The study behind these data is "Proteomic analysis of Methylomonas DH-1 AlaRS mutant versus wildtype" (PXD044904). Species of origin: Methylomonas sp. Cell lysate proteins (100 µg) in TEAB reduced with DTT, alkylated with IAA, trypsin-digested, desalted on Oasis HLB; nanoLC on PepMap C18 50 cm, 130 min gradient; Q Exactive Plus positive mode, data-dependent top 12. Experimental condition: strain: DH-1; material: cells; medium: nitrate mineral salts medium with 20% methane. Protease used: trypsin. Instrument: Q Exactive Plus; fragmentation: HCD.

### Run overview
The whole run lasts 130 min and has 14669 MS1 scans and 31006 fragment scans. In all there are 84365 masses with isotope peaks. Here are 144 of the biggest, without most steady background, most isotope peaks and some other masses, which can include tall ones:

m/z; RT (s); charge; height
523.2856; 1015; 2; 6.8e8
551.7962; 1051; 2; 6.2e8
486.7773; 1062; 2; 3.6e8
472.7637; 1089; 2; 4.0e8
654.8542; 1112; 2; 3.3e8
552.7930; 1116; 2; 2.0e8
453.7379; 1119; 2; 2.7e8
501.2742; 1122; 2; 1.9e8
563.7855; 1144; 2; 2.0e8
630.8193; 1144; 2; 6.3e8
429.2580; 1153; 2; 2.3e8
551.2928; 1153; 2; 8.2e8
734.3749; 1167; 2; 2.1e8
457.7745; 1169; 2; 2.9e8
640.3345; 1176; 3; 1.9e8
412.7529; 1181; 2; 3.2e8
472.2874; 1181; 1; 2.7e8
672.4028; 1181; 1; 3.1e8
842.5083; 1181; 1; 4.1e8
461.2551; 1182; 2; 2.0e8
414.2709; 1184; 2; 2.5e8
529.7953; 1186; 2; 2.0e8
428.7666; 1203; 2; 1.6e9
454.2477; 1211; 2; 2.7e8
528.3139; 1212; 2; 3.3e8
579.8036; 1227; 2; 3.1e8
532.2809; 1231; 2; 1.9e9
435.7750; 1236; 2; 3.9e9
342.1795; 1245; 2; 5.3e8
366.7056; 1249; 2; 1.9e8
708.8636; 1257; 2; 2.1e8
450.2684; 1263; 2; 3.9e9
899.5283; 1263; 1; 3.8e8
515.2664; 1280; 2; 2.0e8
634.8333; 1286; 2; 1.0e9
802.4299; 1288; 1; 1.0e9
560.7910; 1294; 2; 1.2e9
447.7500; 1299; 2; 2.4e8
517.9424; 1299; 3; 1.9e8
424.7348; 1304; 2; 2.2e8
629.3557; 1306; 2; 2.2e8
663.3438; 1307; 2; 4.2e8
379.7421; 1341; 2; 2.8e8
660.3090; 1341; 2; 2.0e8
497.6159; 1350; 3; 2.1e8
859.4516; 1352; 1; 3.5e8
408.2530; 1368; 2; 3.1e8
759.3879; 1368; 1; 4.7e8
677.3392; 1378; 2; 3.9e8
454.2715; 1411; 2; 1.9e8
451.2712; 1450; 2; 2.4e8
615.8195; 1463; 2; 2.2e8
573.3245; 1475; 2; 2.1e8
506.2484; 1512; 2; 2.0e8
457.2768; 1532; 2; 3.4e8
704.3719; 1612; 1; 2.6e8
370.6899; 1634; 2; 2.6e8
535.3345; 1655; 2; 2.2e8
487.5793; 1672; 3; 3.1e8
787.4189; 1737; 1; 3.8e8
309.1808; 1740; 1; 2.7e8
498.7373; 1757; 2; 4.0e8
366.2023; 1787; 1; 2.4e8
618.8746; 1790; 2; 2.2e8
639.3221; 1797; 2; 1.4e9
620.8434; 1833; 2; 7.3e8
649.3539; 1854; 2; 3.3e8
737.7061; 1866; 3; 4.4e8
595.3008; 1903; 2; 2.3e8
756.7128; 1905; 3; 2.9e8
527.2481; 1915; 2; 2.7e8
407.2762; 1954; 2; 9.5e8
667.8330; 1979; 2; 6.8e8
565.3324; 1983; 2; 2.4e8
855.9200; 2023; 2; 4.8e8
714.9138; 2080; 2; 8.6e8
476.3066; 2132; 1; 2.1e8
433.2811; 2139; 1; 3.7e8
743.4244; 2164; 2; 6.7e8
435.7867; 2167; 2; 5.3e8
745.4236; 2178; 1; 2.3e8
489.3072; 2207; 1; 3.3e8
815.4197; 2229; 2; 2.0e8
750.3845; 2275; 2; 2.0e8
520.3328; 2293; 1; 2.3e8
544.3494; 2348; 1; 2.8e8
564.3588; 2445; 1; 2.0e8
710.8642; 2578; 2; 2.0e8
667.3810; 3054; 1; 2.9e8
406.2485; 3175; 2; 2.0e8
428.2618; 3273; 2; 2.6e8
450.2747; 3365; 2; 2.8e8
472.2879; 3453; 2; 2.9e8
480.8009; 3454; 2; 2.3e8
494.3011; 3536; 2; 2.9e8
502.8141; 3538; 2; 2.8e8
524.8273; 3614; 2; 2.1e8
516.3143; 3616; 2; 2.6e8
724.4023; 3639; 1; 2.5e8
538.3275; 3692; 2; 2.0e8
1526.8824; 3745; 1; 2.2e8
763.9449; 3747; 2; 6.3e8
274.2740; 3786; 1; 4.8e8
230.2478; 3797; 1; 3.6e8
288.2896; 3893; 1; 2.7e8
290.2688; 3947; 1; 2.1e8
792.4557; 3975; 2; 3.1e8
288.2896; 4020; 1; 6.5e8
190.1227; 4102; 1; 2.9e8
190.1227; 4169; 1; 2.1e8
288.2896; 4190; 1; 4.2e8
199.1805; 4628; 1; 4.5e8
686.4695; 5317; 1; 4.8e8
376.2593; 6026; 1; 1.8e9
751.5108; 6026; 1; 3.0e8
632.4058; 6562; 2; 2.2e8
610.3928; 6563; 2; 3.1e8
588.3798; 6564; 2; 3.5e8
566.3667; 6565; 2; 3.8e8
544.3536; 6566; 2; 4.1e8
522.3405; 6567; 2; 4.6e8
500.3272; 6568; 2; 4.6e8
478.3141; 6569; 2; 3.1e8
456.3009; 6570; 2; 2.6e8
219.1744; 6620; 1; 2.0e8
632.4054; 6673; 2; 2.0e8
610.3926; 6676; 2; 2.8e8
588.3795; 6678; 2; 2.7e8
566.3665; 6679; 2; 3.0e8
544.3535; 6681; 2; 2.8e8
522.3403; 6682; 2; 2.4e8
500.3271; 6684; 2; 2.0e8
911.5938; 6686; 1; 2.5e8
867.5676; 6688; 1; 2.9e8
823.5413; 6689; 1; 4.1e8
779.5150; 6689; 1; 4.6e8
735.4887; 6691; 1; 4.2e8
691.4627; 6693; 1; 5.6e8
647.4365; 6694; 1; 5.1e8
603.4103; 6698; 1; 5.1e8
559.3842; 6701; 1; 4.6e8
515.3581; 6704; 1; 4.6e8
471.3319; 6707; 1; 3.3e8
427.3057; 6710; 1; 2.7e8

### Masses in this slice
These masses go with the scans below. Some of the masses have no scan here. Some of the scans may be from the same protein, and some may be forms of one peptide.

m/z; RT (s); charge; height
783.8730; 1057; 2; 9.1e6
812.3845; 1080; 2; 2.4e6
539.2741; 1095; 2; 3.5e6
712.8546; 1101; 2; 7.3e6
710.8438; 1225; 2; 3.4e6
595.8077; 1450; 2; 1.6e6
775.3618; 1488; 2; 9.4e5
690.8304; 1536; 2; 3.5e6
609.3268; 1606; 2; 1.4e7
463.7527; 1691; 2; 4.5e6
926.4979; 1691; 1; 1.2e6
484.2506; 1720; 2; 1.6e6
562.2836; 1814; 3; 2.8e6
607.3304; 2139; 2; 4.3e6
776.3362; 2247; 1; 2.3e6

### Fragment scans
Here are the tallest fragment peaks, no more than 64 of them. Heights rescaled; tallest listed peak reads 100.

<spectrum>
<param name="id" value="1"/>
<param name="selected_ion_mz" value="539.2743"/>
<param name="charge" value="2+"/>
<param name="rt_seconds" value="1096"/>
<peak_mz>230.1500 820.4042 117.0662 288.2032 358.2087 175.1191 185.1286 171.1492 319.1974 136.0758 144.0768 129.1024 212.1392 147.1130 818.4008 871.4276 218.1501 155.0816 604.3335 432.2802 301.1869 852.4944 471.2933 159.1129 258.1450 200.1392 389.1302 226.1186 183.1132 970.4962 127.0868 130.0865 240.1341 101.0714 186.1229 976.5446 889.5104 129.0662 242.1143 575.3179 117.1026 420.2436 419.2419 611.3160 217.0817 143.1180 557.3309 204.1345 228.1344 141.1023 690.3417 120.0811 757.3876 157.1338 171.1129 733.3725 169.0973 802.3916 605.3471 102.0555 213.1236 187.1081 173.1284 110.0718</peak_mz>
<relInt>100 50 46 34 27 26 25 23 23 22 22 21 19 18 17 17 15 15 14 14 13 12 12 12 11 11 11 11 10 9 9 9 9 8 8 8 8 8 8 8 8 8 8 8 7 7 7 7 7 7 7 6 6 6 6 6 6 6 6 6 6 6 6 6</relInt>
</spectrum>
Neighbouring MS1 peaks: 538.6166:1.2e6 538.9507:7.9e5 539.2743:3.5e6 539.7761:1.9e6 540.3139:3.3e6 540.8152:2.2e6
Explained peaks: 147.1130 y1; 218.1501 y2; 319.1974 y3; 432.2802 y4; 604.3335 y6; 733.3725 y7; 820.4042 y8; 258.1450 b2; 129.1024 y1-18; 130.0865 y1-17; 200.1392 y2-18; 301.1869 y3-18; 802.3916 y8-18; 240.1341 b2-18; 117.0662 a1; 230.1500 a2; 389.1302 int(SEGD); 102.0555 E immonium
Call: (+57.02)-SLSEGDLTAK
Chance of being right: 70%
Next best: none in contention

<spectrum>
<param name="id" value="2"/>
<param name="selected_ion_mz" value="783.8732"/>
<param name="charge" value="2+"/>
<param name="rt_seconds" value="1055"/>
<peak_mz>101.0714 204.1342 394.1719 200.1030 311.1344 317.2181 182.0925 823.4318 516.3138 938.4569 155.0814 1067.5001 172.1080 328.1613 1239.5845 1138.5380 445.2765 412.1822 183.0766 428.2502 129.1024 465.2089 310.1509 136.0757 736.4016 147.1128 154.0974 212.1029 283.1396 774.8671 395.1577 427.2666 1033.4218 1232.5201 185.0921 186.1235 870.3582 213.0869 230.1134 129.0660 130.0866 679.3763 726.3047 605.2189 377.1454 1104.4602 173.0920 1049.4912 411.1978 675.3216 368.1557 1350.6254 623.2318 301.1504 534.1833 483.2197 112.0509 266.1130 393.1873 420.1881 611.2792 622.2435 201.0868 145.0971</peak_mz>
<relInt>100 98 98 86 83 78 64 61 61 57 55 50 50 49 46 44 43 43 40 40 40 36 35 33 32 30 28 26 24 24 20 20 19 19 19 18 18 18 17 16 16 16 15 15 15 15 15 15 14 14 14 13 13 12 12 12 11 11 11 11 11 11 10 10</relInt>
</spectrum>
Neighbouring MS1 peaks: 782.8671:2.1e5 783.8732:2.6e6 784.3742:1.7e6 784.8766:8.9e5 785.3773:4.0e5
Explained peaks: 147.1128 y1; 204.1342 y2; 317.2181 y3; 445.2765 y4; 516.3138 y5; 679.3763 y6; 736.4016 y7; 823.4318 y8; 938.4569 y9; 1067.5001 y10; 1138.5380 y11; 1239.5845 y12; 200.1030 b2; 328.1613 b3; 129.1024 y1-18; 130.0866 y1-17; 186.1235 y2-18; 427.2666 y4-18; 428.2502 y4-17; 1049.4912 y10-18; 1350.6254 y13-17; 675.3216 y13-18^2; 182.0925 b2-18; 183.0766 b2-17; 310.1509 b3-18; 311.1344 b3-17; 411.1978 b4-18; 412.1822 b4-17; 483.2197 b5-17; 611.2792 b6-18; 726.3047 b7-18; 870.3582 b9-18; 1033.4218 b10-18; 1104.4602 b11-18; 1232.5201 b12-18; 101.0714 a1; 172.1080 a2; 774.8671 prec-18^2; 145.0971 int(TA-28); 155.0814 int(TA-18); 173.0920 int(TA); 201.0868 int(AE); 212.1029 int(QT-18); 230.1134 int(QT); 283.1396 int(AQT-18); 301.1504 int(AQT); 420.1881 int(GYAQ); 136.0757 Y immonium
Call: QAQTAEDSGYAQLGK
Chance of being right: 99%
Next best: none in contention

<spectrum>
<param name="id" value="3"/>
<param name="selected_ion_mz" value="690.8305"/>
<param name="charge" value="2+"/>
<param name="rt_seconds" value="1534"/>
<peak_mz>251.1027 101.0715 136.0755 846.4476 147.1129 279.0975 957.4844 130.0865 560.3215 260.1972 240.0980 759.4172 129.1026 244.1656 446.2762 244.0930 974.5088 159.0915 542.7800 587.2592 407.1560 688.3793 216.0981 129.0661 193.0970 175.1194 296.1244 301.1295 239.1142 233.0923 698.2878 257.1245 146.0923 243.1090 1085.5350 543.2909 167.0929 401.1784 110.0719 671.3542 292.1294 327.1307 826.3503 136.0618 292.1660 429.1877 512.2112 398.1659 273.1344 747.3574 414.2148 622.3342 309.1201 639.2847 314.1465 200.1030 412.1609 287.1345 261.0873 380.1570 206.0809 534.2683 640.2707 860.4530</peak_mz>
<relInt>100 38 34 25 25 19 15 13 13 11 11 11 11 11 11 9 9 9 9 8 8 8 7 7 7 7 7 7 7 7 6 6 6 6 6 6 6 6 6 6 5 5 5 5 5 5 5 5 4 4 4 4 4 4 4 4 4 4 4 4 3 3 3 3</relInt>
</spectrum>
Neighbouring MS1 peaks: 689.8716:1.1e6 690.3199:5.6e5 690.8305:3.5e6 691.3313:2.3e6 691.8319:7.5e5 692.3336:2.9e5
Explained peaks: 147.1129 y1; 260.1972 y2; 446.2762 y3; 560.3215 y4; 688.3793 y5; 759.4172 y6; 846.4476 y7; 974.5088 y8; 279.0975 b2; 407.1560 b3; 129.1026 y1-18; 130.0865 y1-17; 543.2909 y4-17; 671.3542 y5-17; 957.4844 y8-17; 1085.5350 y9-17; 542.7800 y9-18^2; 261.0873 b2-18; 251.1027 a2; 200.1030 int(AQ); 216.0981 int(QS); 243.1090 int(QN); 257.1245 int(QQ); 273.1344 int(NW-28); 287.1345 int(QSA); 292.1294 int(YQ); 301.1295 int(NW); 314.1465 int(AQN); 401.1784 int(SAQN); 414.2148 int(NWI); 429.1877 int(QNW); 101.0715 Q immonium; 136.0755 Y immonium; 159.0915 W immonium
Call: DYQQSAQNWIK
Chance of being right: 99%
Next best: none in contention

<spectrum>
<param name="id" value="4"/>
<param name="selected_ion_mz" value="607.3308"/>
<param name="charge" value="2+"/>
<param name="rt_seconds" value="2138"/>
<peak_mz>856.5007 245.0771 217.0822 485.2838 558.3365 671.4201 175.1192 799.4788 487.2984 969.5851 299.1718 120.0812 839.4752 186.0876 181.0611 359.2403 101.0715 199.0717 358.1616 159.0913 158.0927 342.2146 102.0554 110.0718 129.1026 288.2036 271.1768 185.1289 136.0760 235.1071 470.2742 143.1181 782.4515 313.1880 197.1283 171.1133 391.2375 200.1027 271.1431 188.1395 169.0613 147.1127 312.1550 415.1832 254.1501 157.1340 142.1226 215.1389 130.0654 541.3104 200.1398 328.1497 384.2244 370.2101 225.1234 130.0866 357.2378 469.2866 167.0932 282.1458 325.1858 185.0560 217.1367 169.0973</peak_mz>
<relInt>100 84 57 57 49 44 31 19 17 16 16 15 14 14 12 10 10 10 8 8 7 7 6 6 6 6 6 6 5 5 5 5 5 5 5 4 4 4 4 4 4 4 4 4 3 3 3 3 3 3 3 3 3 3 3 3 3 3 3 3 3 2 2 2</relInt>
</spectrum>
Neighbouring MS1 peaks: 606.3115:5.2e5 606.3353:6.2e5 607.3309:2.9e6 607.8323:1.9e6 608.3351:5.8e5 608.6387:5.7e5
Explained peaks: 175.1192 y1; 288.2036 y2; 359.2403 y3; 487.2984 y4; 558.3365 y5; 671.4201 y6; 799.4788 y7; 856.5007 y8; 969.5851 y9; 245.0771 b2; 358.1616 b3; 415.1832 b4; 158.0927 y1-17; 271.1768 y2-17; 342.2146 y3-17; 469.2866 y4-18; 470.2742 y4-17; 541.3104 y5-17; 782.4515 y7-17; 839.4752 y8-17; 217.0822 a2; 143.1181 int(IG-28); 157.1340 int(LA-28); 171.1133 int(IG); 185.1289 int(LA); 186.0876 int(GQ); 200.1027 int(AQ); 299.1718 int(IGQ); 313.1880 int(QLA); 370.2101 int(GQLA); 384.2244 int(LAQA); 101.0715 Q immonium; 102.0554 E immonium
Call: DEIGQLAQALR
Chance of being right: 99%
Next best: none in contention

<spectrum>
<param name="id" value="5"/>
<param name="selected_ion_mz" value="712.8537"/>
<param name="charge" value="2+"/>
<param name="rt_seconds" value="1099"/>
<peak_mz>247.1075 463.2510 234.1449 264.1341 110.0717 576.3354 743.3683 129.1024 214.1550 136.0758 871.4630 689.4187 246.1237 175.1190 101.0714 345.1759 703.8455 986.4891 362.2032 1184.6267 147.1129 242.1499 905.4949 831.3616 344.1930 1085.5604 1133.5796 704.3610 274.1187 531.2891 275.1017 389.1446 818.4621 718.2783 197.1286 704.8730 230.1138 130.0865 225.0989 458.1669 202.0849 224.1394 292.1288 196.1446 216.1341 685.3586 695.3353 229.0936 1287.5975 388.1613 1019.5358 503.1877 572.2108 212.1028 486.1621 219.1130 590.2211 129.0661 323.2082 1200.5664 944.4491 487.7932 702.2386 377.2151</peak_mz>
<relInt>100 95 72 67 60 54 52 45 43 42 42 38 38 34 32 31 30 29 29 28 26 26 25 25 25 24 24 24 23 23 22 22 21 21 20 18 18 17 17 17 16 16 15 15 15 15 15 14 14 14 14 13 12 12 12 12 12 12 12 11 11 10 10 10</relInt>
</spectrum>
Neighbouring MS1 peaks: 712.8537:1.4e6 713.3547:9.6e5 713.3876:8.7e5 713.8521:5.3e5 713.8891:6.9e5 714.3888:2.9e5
Explained peaks: 147.1129 y1; 234.1449 y2; 362.2032 y3; 463.2510 y4; 576.3354 y5; 689.4187 y6; 818.4621 y7; 905.4949 y8; 1019.5358 y9; 1133.5796 y10; 292.1288 b2; 129.1024 y1-18; 130.0865 y1-17; 216.1341 y2-18; 344.1930 y3-18; 345.1759 y3-17; 274.1187 b2-18; 275.1017 b2-17; 388.1613 b3-18; 389.1446 b3-17; 503.1877 b4-17; 590.2211 b5-17; 718.2783 b6-18; 831.3616 b7-18; 944.4491 b8-18; 101.0714 a1; 264.1341 a2; 703.8455 prec-18^2; 212.1028 int(TQ-18); 229.0936 int(NN); 230.1138 int(TQ); 136.0758 Y immonium
Call: QYNNSELLTQSK
Chance of being right: 99%
Next best: none in contention

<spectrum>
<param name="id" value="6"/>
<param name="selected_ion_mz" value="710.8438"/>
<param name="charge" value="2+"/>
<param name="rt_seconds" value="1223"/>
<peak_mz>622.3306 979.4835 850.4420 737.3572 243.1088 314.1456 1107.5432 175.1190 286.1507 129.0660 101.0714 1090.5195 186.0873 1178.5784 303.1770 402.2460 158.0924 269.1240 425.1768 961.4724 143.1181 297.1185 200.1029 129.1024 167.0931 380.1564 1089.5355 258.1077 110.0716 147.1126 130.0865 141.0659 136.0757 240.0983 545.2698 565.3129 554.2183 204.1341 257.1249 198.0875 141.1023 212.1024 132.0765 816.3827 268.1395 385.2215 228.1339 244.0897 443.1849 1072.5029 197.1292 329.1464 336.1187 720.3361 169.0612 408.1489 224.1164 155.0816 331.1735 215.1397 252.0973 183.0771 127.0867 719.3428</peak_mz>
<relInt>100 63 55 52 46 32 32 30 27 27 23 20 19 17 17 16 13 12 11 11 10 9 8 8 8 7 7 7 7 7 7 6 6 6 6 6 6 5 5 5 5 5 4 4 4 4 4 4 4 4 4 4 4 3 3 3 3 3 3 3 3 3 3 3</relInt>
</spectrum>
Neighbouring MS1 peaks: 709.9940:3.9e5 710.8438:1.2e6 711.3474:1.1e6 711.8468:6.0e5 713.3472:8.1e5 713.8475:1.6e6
Explained peaks: 175.1190 y1; 303.1770 y2; 402.2460 y3; 565.3129 y4; 622.3306 y5; 737.3572 y6; 850.4420 y7; 979.4835 y8; 1107.5432 y9; 1178.5784 y10; 129.0660 b2; 243.1088 b3; 314.1456 b4; 158.0924 y1-17; 286.1507 y2-17; 385.2215 y3-17; 719.3428 y6-18; 720.3361 y6-17; 961.4724 y8-18; 1089.5355 y9-18; 1090.5195 y9-17; 545.2698 y9-18^2; 297.1185 b4-17; 425.1768 b5-17; 554.2183 b6-17; 101.0714 a2; 186.0873 int(AN); 200.1029 int(AQ); 228.1339 int(VQ); 240.0983 int(QE-18); 257.1249 int(ANA); 258.1077 int(QE); 329.1464 int(AQE); 336.1187 int(DGY); 443.1849 int(NAQE); 136.0757 Y immonium
Call: GANAQELDGYVQR
Chance of being right: 99%
Next best: none in contention

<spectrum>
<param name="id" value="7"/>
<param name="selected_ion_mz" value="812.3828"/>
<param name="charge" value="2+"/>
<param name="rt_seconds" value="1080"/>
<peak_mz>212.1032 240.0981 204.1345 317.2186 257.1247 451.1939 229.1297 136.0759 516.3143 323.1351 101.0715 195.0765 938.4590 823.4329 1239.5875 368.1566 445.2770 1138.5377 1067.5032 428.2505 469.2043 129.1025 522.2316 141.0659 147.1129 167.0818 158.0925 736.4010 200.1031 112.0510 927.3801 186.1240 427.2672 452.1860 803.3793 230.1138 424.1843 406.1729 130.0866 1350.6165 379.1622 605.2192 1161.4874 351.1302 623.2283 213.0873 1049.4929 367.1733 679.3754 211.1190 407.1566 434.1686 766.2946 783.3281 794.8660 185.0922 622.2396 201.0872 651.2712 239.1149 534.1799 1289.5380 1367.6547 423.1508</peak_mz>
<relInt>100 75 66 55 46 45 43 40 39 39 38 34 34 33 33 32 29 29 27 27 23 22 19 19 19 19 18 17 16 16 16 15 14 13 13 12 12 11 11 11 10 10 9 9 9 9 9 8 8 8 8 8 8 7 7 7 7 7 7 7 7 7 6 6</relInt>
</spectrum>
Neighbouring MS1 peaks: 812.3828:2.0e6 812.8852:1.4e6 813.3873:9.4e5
Explained peaks: 147.1129 y1; 204.1345 y2; 317.2186 y3; 445.2770 y4; 516.3143 y5; 679.3754 y6; 736.4010 y7; 823.4329 y8; 938.4590 y9; 1067.5032 y10; 1138.5377 y11; 1239.5875 y12; 1367.6547 y13; 257.1247 b2; 129.1025 y1-18; 130.0866 y1-17; 186.1240 y2-18; 427.2672 y4-18; 428.2505 y4-17; 1049.4929 y10-18; 1350.6165 y13-17; 239.1149 b2-18; 240.0981 b2-17; 367.1733 b3-18; 368.1566 b3-17; 469.2043 b4-17; 783.3281 b7-18; 927.3801 b9-18; 1161.4874 b11-18; 1289.5380 b12-18; 158.0925 a1; 229.1297 a2; 803.3793 prec-18^2; 200.1031 int(AQ); 201.0872 int(AE); 212.1032 int(QT-18); 230.1138 int(QT); 379.1622 int(SGYA); 423.1508 int(DSGY); 101.0715 Q immonium; 136.0759 Y immonium
Call: (+57.02)-QAQTAEDSGYAQLGK
Chance of being right: 25%
Next best: none in contention

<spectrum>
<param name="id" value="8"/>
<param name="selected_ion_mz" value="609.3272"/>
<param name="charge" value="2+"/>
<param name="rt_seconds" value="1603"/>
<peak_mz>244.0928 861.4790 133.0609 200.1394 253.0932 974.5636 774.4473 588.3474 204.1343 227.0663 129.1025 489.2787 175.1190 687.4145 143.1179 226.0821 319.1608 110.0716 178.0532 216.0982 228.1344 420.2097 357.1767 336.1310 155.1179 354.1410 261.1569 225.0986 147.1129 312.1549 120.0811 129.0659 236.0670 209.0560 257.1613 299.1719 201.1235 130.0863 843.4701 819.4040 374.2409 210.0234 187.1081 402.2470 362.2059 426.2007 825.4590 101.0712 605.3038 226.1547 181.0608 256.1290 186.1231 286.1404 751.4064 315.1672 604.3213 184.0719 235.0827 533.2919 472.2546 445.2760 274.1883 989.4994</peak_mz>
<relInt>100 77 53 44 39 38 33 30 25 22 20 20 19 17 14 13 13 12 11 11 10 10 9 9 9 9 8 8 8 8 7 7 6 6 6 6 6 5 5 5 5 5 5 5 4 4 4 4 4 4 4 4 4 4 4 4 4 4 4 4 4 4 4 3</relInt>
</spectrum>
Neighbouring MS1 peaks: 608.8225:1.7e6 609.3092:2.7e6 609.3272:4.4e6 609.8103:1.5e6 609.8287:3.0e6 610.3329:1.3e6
Explained peaks: 175.1190 y1; 274.1883 y2; 402.2470 y3; 489.2787 y4; 588.3474 y5; 687.4145 y6; 774.4473 y7; 861.4790 y8; 974.5636 y9; 244.0928 b2; 357.1767 b3; 257.1613 y2-17; 472.2546 y4-17; 843.4701 y8-18; 226.0821 b2-18; 227.0663 b2-17; 426.2007 b4-18; 216.0982 a2; 187.1081 int(SV); 200.1394 int(QV-28); 201.1235 int(LS); 228.1344 int(QV); 315.1672 int(VSQ); 101.0712 Q immonium
Call: DQLSSVVSQVR
Chance of being right: 99%
Next best: none in contention
Likely co-fragmented peptide: DHTLFALTDGK [z=2] - 147.1129 y1; 204.1343 y2; 253.0932 b2; 319.1608 y3; 354.1410 b3; 420.2097 y4; 533.2919 y5

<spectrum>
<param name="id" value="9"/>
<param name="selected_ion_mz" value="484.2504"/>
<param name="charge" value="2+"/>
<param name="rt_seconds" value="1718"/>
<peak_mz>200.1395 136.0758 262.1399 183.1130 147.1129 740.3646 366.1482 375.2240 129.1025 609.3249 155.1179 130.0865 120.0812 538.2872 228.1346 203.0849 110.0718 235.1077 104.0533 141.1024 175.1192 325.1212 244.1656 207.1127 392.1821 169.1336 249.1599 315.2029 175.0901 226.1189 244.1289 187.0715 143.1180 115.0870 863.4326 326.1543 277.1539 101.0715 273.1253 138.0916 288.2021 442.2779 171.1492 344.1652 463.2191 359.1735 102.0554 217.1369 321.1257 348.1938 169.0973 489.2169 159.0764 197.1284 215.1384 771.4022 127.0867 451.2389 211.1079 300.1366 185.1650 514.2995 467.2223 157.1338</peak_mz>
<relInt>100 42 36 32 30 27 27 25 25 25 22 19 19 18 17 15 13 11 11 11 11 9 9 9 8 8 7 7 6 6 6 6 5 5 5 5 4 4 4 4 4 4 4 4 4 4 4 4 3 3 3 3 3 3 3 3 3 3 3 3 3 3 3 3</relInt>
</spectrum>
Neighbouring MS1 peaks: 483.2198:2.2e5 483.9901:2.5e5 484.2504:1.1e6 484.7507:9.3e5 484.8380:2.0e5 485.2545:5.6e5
Explained peaks: 147.1129 y1; 262.1399 y2; 375.2240 y3; 538.2872 y4; 609.3249 y5; 740.3646 y6; 228.1346 b2; 359.1735 b3; 129.1025 y1-18; 130.0865 y1-17; 244.1289 y2-18; 211.1079 b2-17; 200.1395 a2; 175.0901 int(MA-28); 203.0849 int(MA); 207.1127 int(AY-28); 235.1077 int(AY); 249.1599 int(YL-28); 277.1539 int(YL); 348.1938 int(AYL); 366.1482 int(MAY); 392.1821 int(YLD); 463.2191 int(AYLD); 104.0533 M immonium; 136.0758 Y immonium
Call: NLMAYLDK
Chance of being right: 99%
Next best: none in contention

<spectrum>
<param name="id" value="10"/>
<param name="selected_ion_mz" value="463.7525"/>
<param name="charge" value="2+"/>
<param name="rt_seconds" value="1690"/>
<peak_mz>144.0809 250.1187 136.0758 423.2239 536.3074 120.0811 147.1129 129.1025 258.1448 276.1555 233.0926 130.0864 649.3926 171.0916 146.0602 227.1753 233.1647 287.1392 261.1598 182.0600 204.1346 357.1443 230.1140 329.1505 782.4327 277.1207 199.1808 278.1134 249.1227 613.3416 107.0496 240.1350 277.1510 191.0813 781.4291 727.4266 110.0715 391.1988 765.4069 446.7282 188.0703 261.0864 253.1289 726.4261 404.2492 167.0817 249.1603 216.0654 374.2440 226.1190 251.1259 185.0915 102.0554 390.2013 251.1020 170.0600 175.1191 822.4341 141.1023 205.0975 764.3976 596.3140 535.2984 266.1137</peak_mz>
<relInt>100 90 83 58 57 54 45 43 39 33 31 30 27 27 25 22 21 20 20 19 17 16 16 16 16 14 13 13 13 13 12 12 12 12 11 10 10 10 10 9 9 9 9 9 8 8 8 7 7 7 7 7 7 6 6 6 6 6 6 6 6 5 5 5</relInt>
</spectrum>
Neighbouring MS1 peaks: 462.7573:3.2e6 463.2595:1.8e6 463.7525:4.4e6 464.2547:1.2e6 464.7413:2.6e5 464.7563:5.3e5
Explained peaks: 147.1129 y1; 276.1555 y2; 423.2239 y3; 536.3074 y4; 649.3926 y5; 278.1134 b2; 391.1988 b3; 129.1025 y1-18; 130.0864 y1-17; 258.1448 y2-18; 261.0864 b2-17; 250.1187 a2; 199.1808 int(LL-28); 227.1753 int(LL); 233.1647 int(LF-28); 249.1227 int(FE-28); 261.1598 int(LF); 277.1207 int(FE); 374.2440 int(LLF); 390.2013 int(LFE); 102.0554 E immonium; 120.0811 F immonium; 136.0758 Y immonium
Call: NYLLFEK
Chance of being right: 99%
Next best: none in contention

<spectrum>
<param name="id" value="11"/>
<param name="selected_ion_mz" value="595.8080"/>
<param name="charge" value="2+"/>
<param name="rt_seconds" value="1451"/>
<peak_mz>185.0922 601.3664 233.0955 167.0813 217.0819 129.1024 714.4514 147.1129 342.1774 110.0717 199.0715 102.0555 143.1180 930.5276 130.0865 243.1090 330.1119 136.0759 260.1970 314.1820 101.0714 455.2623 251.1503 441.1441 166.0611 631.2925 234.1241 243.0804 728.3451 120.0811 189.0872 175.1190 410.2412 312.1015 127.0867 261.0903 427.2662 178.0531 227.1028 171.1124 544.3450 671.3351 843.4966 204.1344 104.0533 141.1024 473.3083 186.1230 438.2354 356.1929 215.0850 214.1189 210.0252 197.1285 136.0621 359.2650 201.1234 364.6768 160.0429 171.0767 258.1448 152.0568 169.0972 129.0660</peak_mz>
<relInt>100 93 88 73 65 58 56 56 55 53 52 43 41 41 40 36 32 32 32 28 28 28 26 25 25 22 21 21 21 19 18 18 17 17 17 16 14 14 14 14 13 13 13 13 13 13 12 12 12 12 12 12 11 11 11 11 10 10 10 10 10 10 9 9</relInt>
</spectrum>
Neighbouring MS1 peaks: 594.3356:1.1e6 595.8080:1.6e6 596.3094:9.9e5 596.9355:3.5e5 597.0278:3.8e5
Explained peaks: 147.1129 y1; 260.1970 y2; 359.2650 y3; 473.3083 y4; 544.3450 y5; 601.3664 y6; 714.4514 y7; 843.4966 y8; 930.5276 y9; 261.0903 b2; 129.1024 y1-18; 130.0865 y1-17; 243.0804 b2-18; 330.1119 b3-18; 102.0555 a1; 233.0955 a2; 243.1090 int(GAN); 342.1774 int(GANV); 356.1929 int(LGAN); 104.0533 M immonium
Call: EMSELGANVIK
Chance of being right: 99%
Next best: none in contention

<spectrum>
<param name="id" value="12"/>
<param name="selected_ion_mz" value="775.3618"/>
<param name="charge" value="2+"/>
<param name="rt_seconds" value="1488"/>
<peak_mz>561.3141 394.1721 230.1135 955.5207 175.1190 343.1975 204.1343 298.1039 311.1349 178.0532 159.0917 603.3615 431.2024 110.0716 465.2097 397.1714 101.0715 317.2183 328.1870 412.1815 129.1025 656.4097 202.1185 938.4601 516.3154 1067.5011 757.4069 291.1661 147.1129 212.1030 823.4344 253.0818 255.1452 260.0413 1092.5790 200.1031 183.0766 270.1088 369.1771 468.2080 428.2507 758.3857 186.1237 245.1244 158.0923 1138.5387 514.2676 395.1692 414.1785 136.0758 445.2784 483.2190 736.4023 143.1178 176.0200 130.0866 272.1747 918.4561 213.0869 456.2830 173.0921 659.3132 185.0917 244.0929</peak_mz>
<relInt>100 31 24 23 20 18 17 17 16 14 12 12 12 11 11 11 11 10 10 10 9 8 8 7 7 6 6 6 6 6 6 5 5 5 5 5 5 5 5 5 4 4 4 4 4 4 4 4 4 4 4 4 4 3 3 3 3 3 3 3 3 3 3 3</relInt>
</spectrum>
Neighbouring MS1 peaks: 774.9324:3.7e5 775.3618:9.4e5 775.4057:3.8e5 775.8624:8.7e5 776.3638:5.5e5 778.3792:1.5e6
Relative to scan 2, the neutral mass is about 17.02 Da lighter. Recurring here: scan 2's y3, y4, y5, y7, y8, y9, y10 and y11. Moved by the same mass: that scan's b2 to 183.0766, b3 to 311.1349.
Explained peaks: 147.1129 y1; 204.1343 y2; 317.2183 y3; 445.2784 y4; 516.3154 y5; 736.4023 y7; 823.4344 y8; 938.4601 y9; 1067.5011 y10; 1138.5387 y11; 183.0766 b2; 311.1349 b3; 412.1815 b4; 483.2190 b5; 129.1025 y1-18; 130.0866 y1-17; 186.1237 y2-18; 428.2507 y4-17; 394.1721 b4-18; 465.2097 b5-18; 101.0715 Q immonium; 136.0758 Y immonium
Call: (-17.03)-QAQTAEDSGYAQLGK
Chance of being right: 99%
Next best: none in contention

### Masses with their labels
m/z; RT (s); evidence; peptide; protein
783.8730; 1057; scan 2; QAQTAEDSGYAQLGK; Chemotaxis protein (A0A291IJA2)
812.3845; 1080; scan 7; (+57.02)-QAQTAEDSGYAQLGK (only a guess); Chemotaxis protein (A0A291IJA2), if the peptide is right
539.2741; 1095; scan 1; (+57.02)-SLSEGDLTAK (uncertain); Chemotaxis protein (A0A291IJA2), if the peptide is right
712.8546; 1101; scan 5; QYNNSELLTQSK; Chemotaxis protein (A0A291IJA2)
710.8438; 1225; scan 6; GANAQELDGYVQR; Chemotaxis protein (A0A291IJA2)
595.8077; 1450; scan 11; EMSELGANVIK; Chemotaxis protein (A0A291IJA2)
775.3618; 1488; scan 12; (-17.03)-QAQTAEDSGYAQLGK; Chemotaxis protein (A0A291IJA2)
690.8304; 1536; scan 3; DYQQSAQNWIK; Chemotaxis protein (A0A291IJA2)
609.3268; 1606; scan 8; DQLSSVVSQVR; Chemotaxis protein (A0A291IJA2)
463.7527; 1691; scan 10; NYLLFEK; Chemotaxis protein (A0A291IJA2)
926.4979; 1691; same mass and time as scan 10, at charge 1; NYLLFEK; Chemotaxis protein (A0A291IJA2)
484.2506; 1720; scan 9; NLMAYLDK; Chemotaxis protein (A0A291IJA2)
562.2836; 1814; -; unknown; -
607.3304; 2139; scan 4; DEIGQLAQALR; Chemotaxis protein (A0A291IJA2)
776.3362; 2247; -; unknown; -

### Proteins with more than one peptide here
- Scans 2, 3, 4, 5, 6, 8, 9, 10, 11 and 12: 9 peptides of Chemotaxis protein (A1356_13740, A0A291IJA2, Methylomonas koyamae). These scans cover residues 71-77, 90-97, 104-115, 174-186, 255-265, 276-301, 368-378 and 382-392 of its 678 residues. Scans 1 and 7 may belong here too.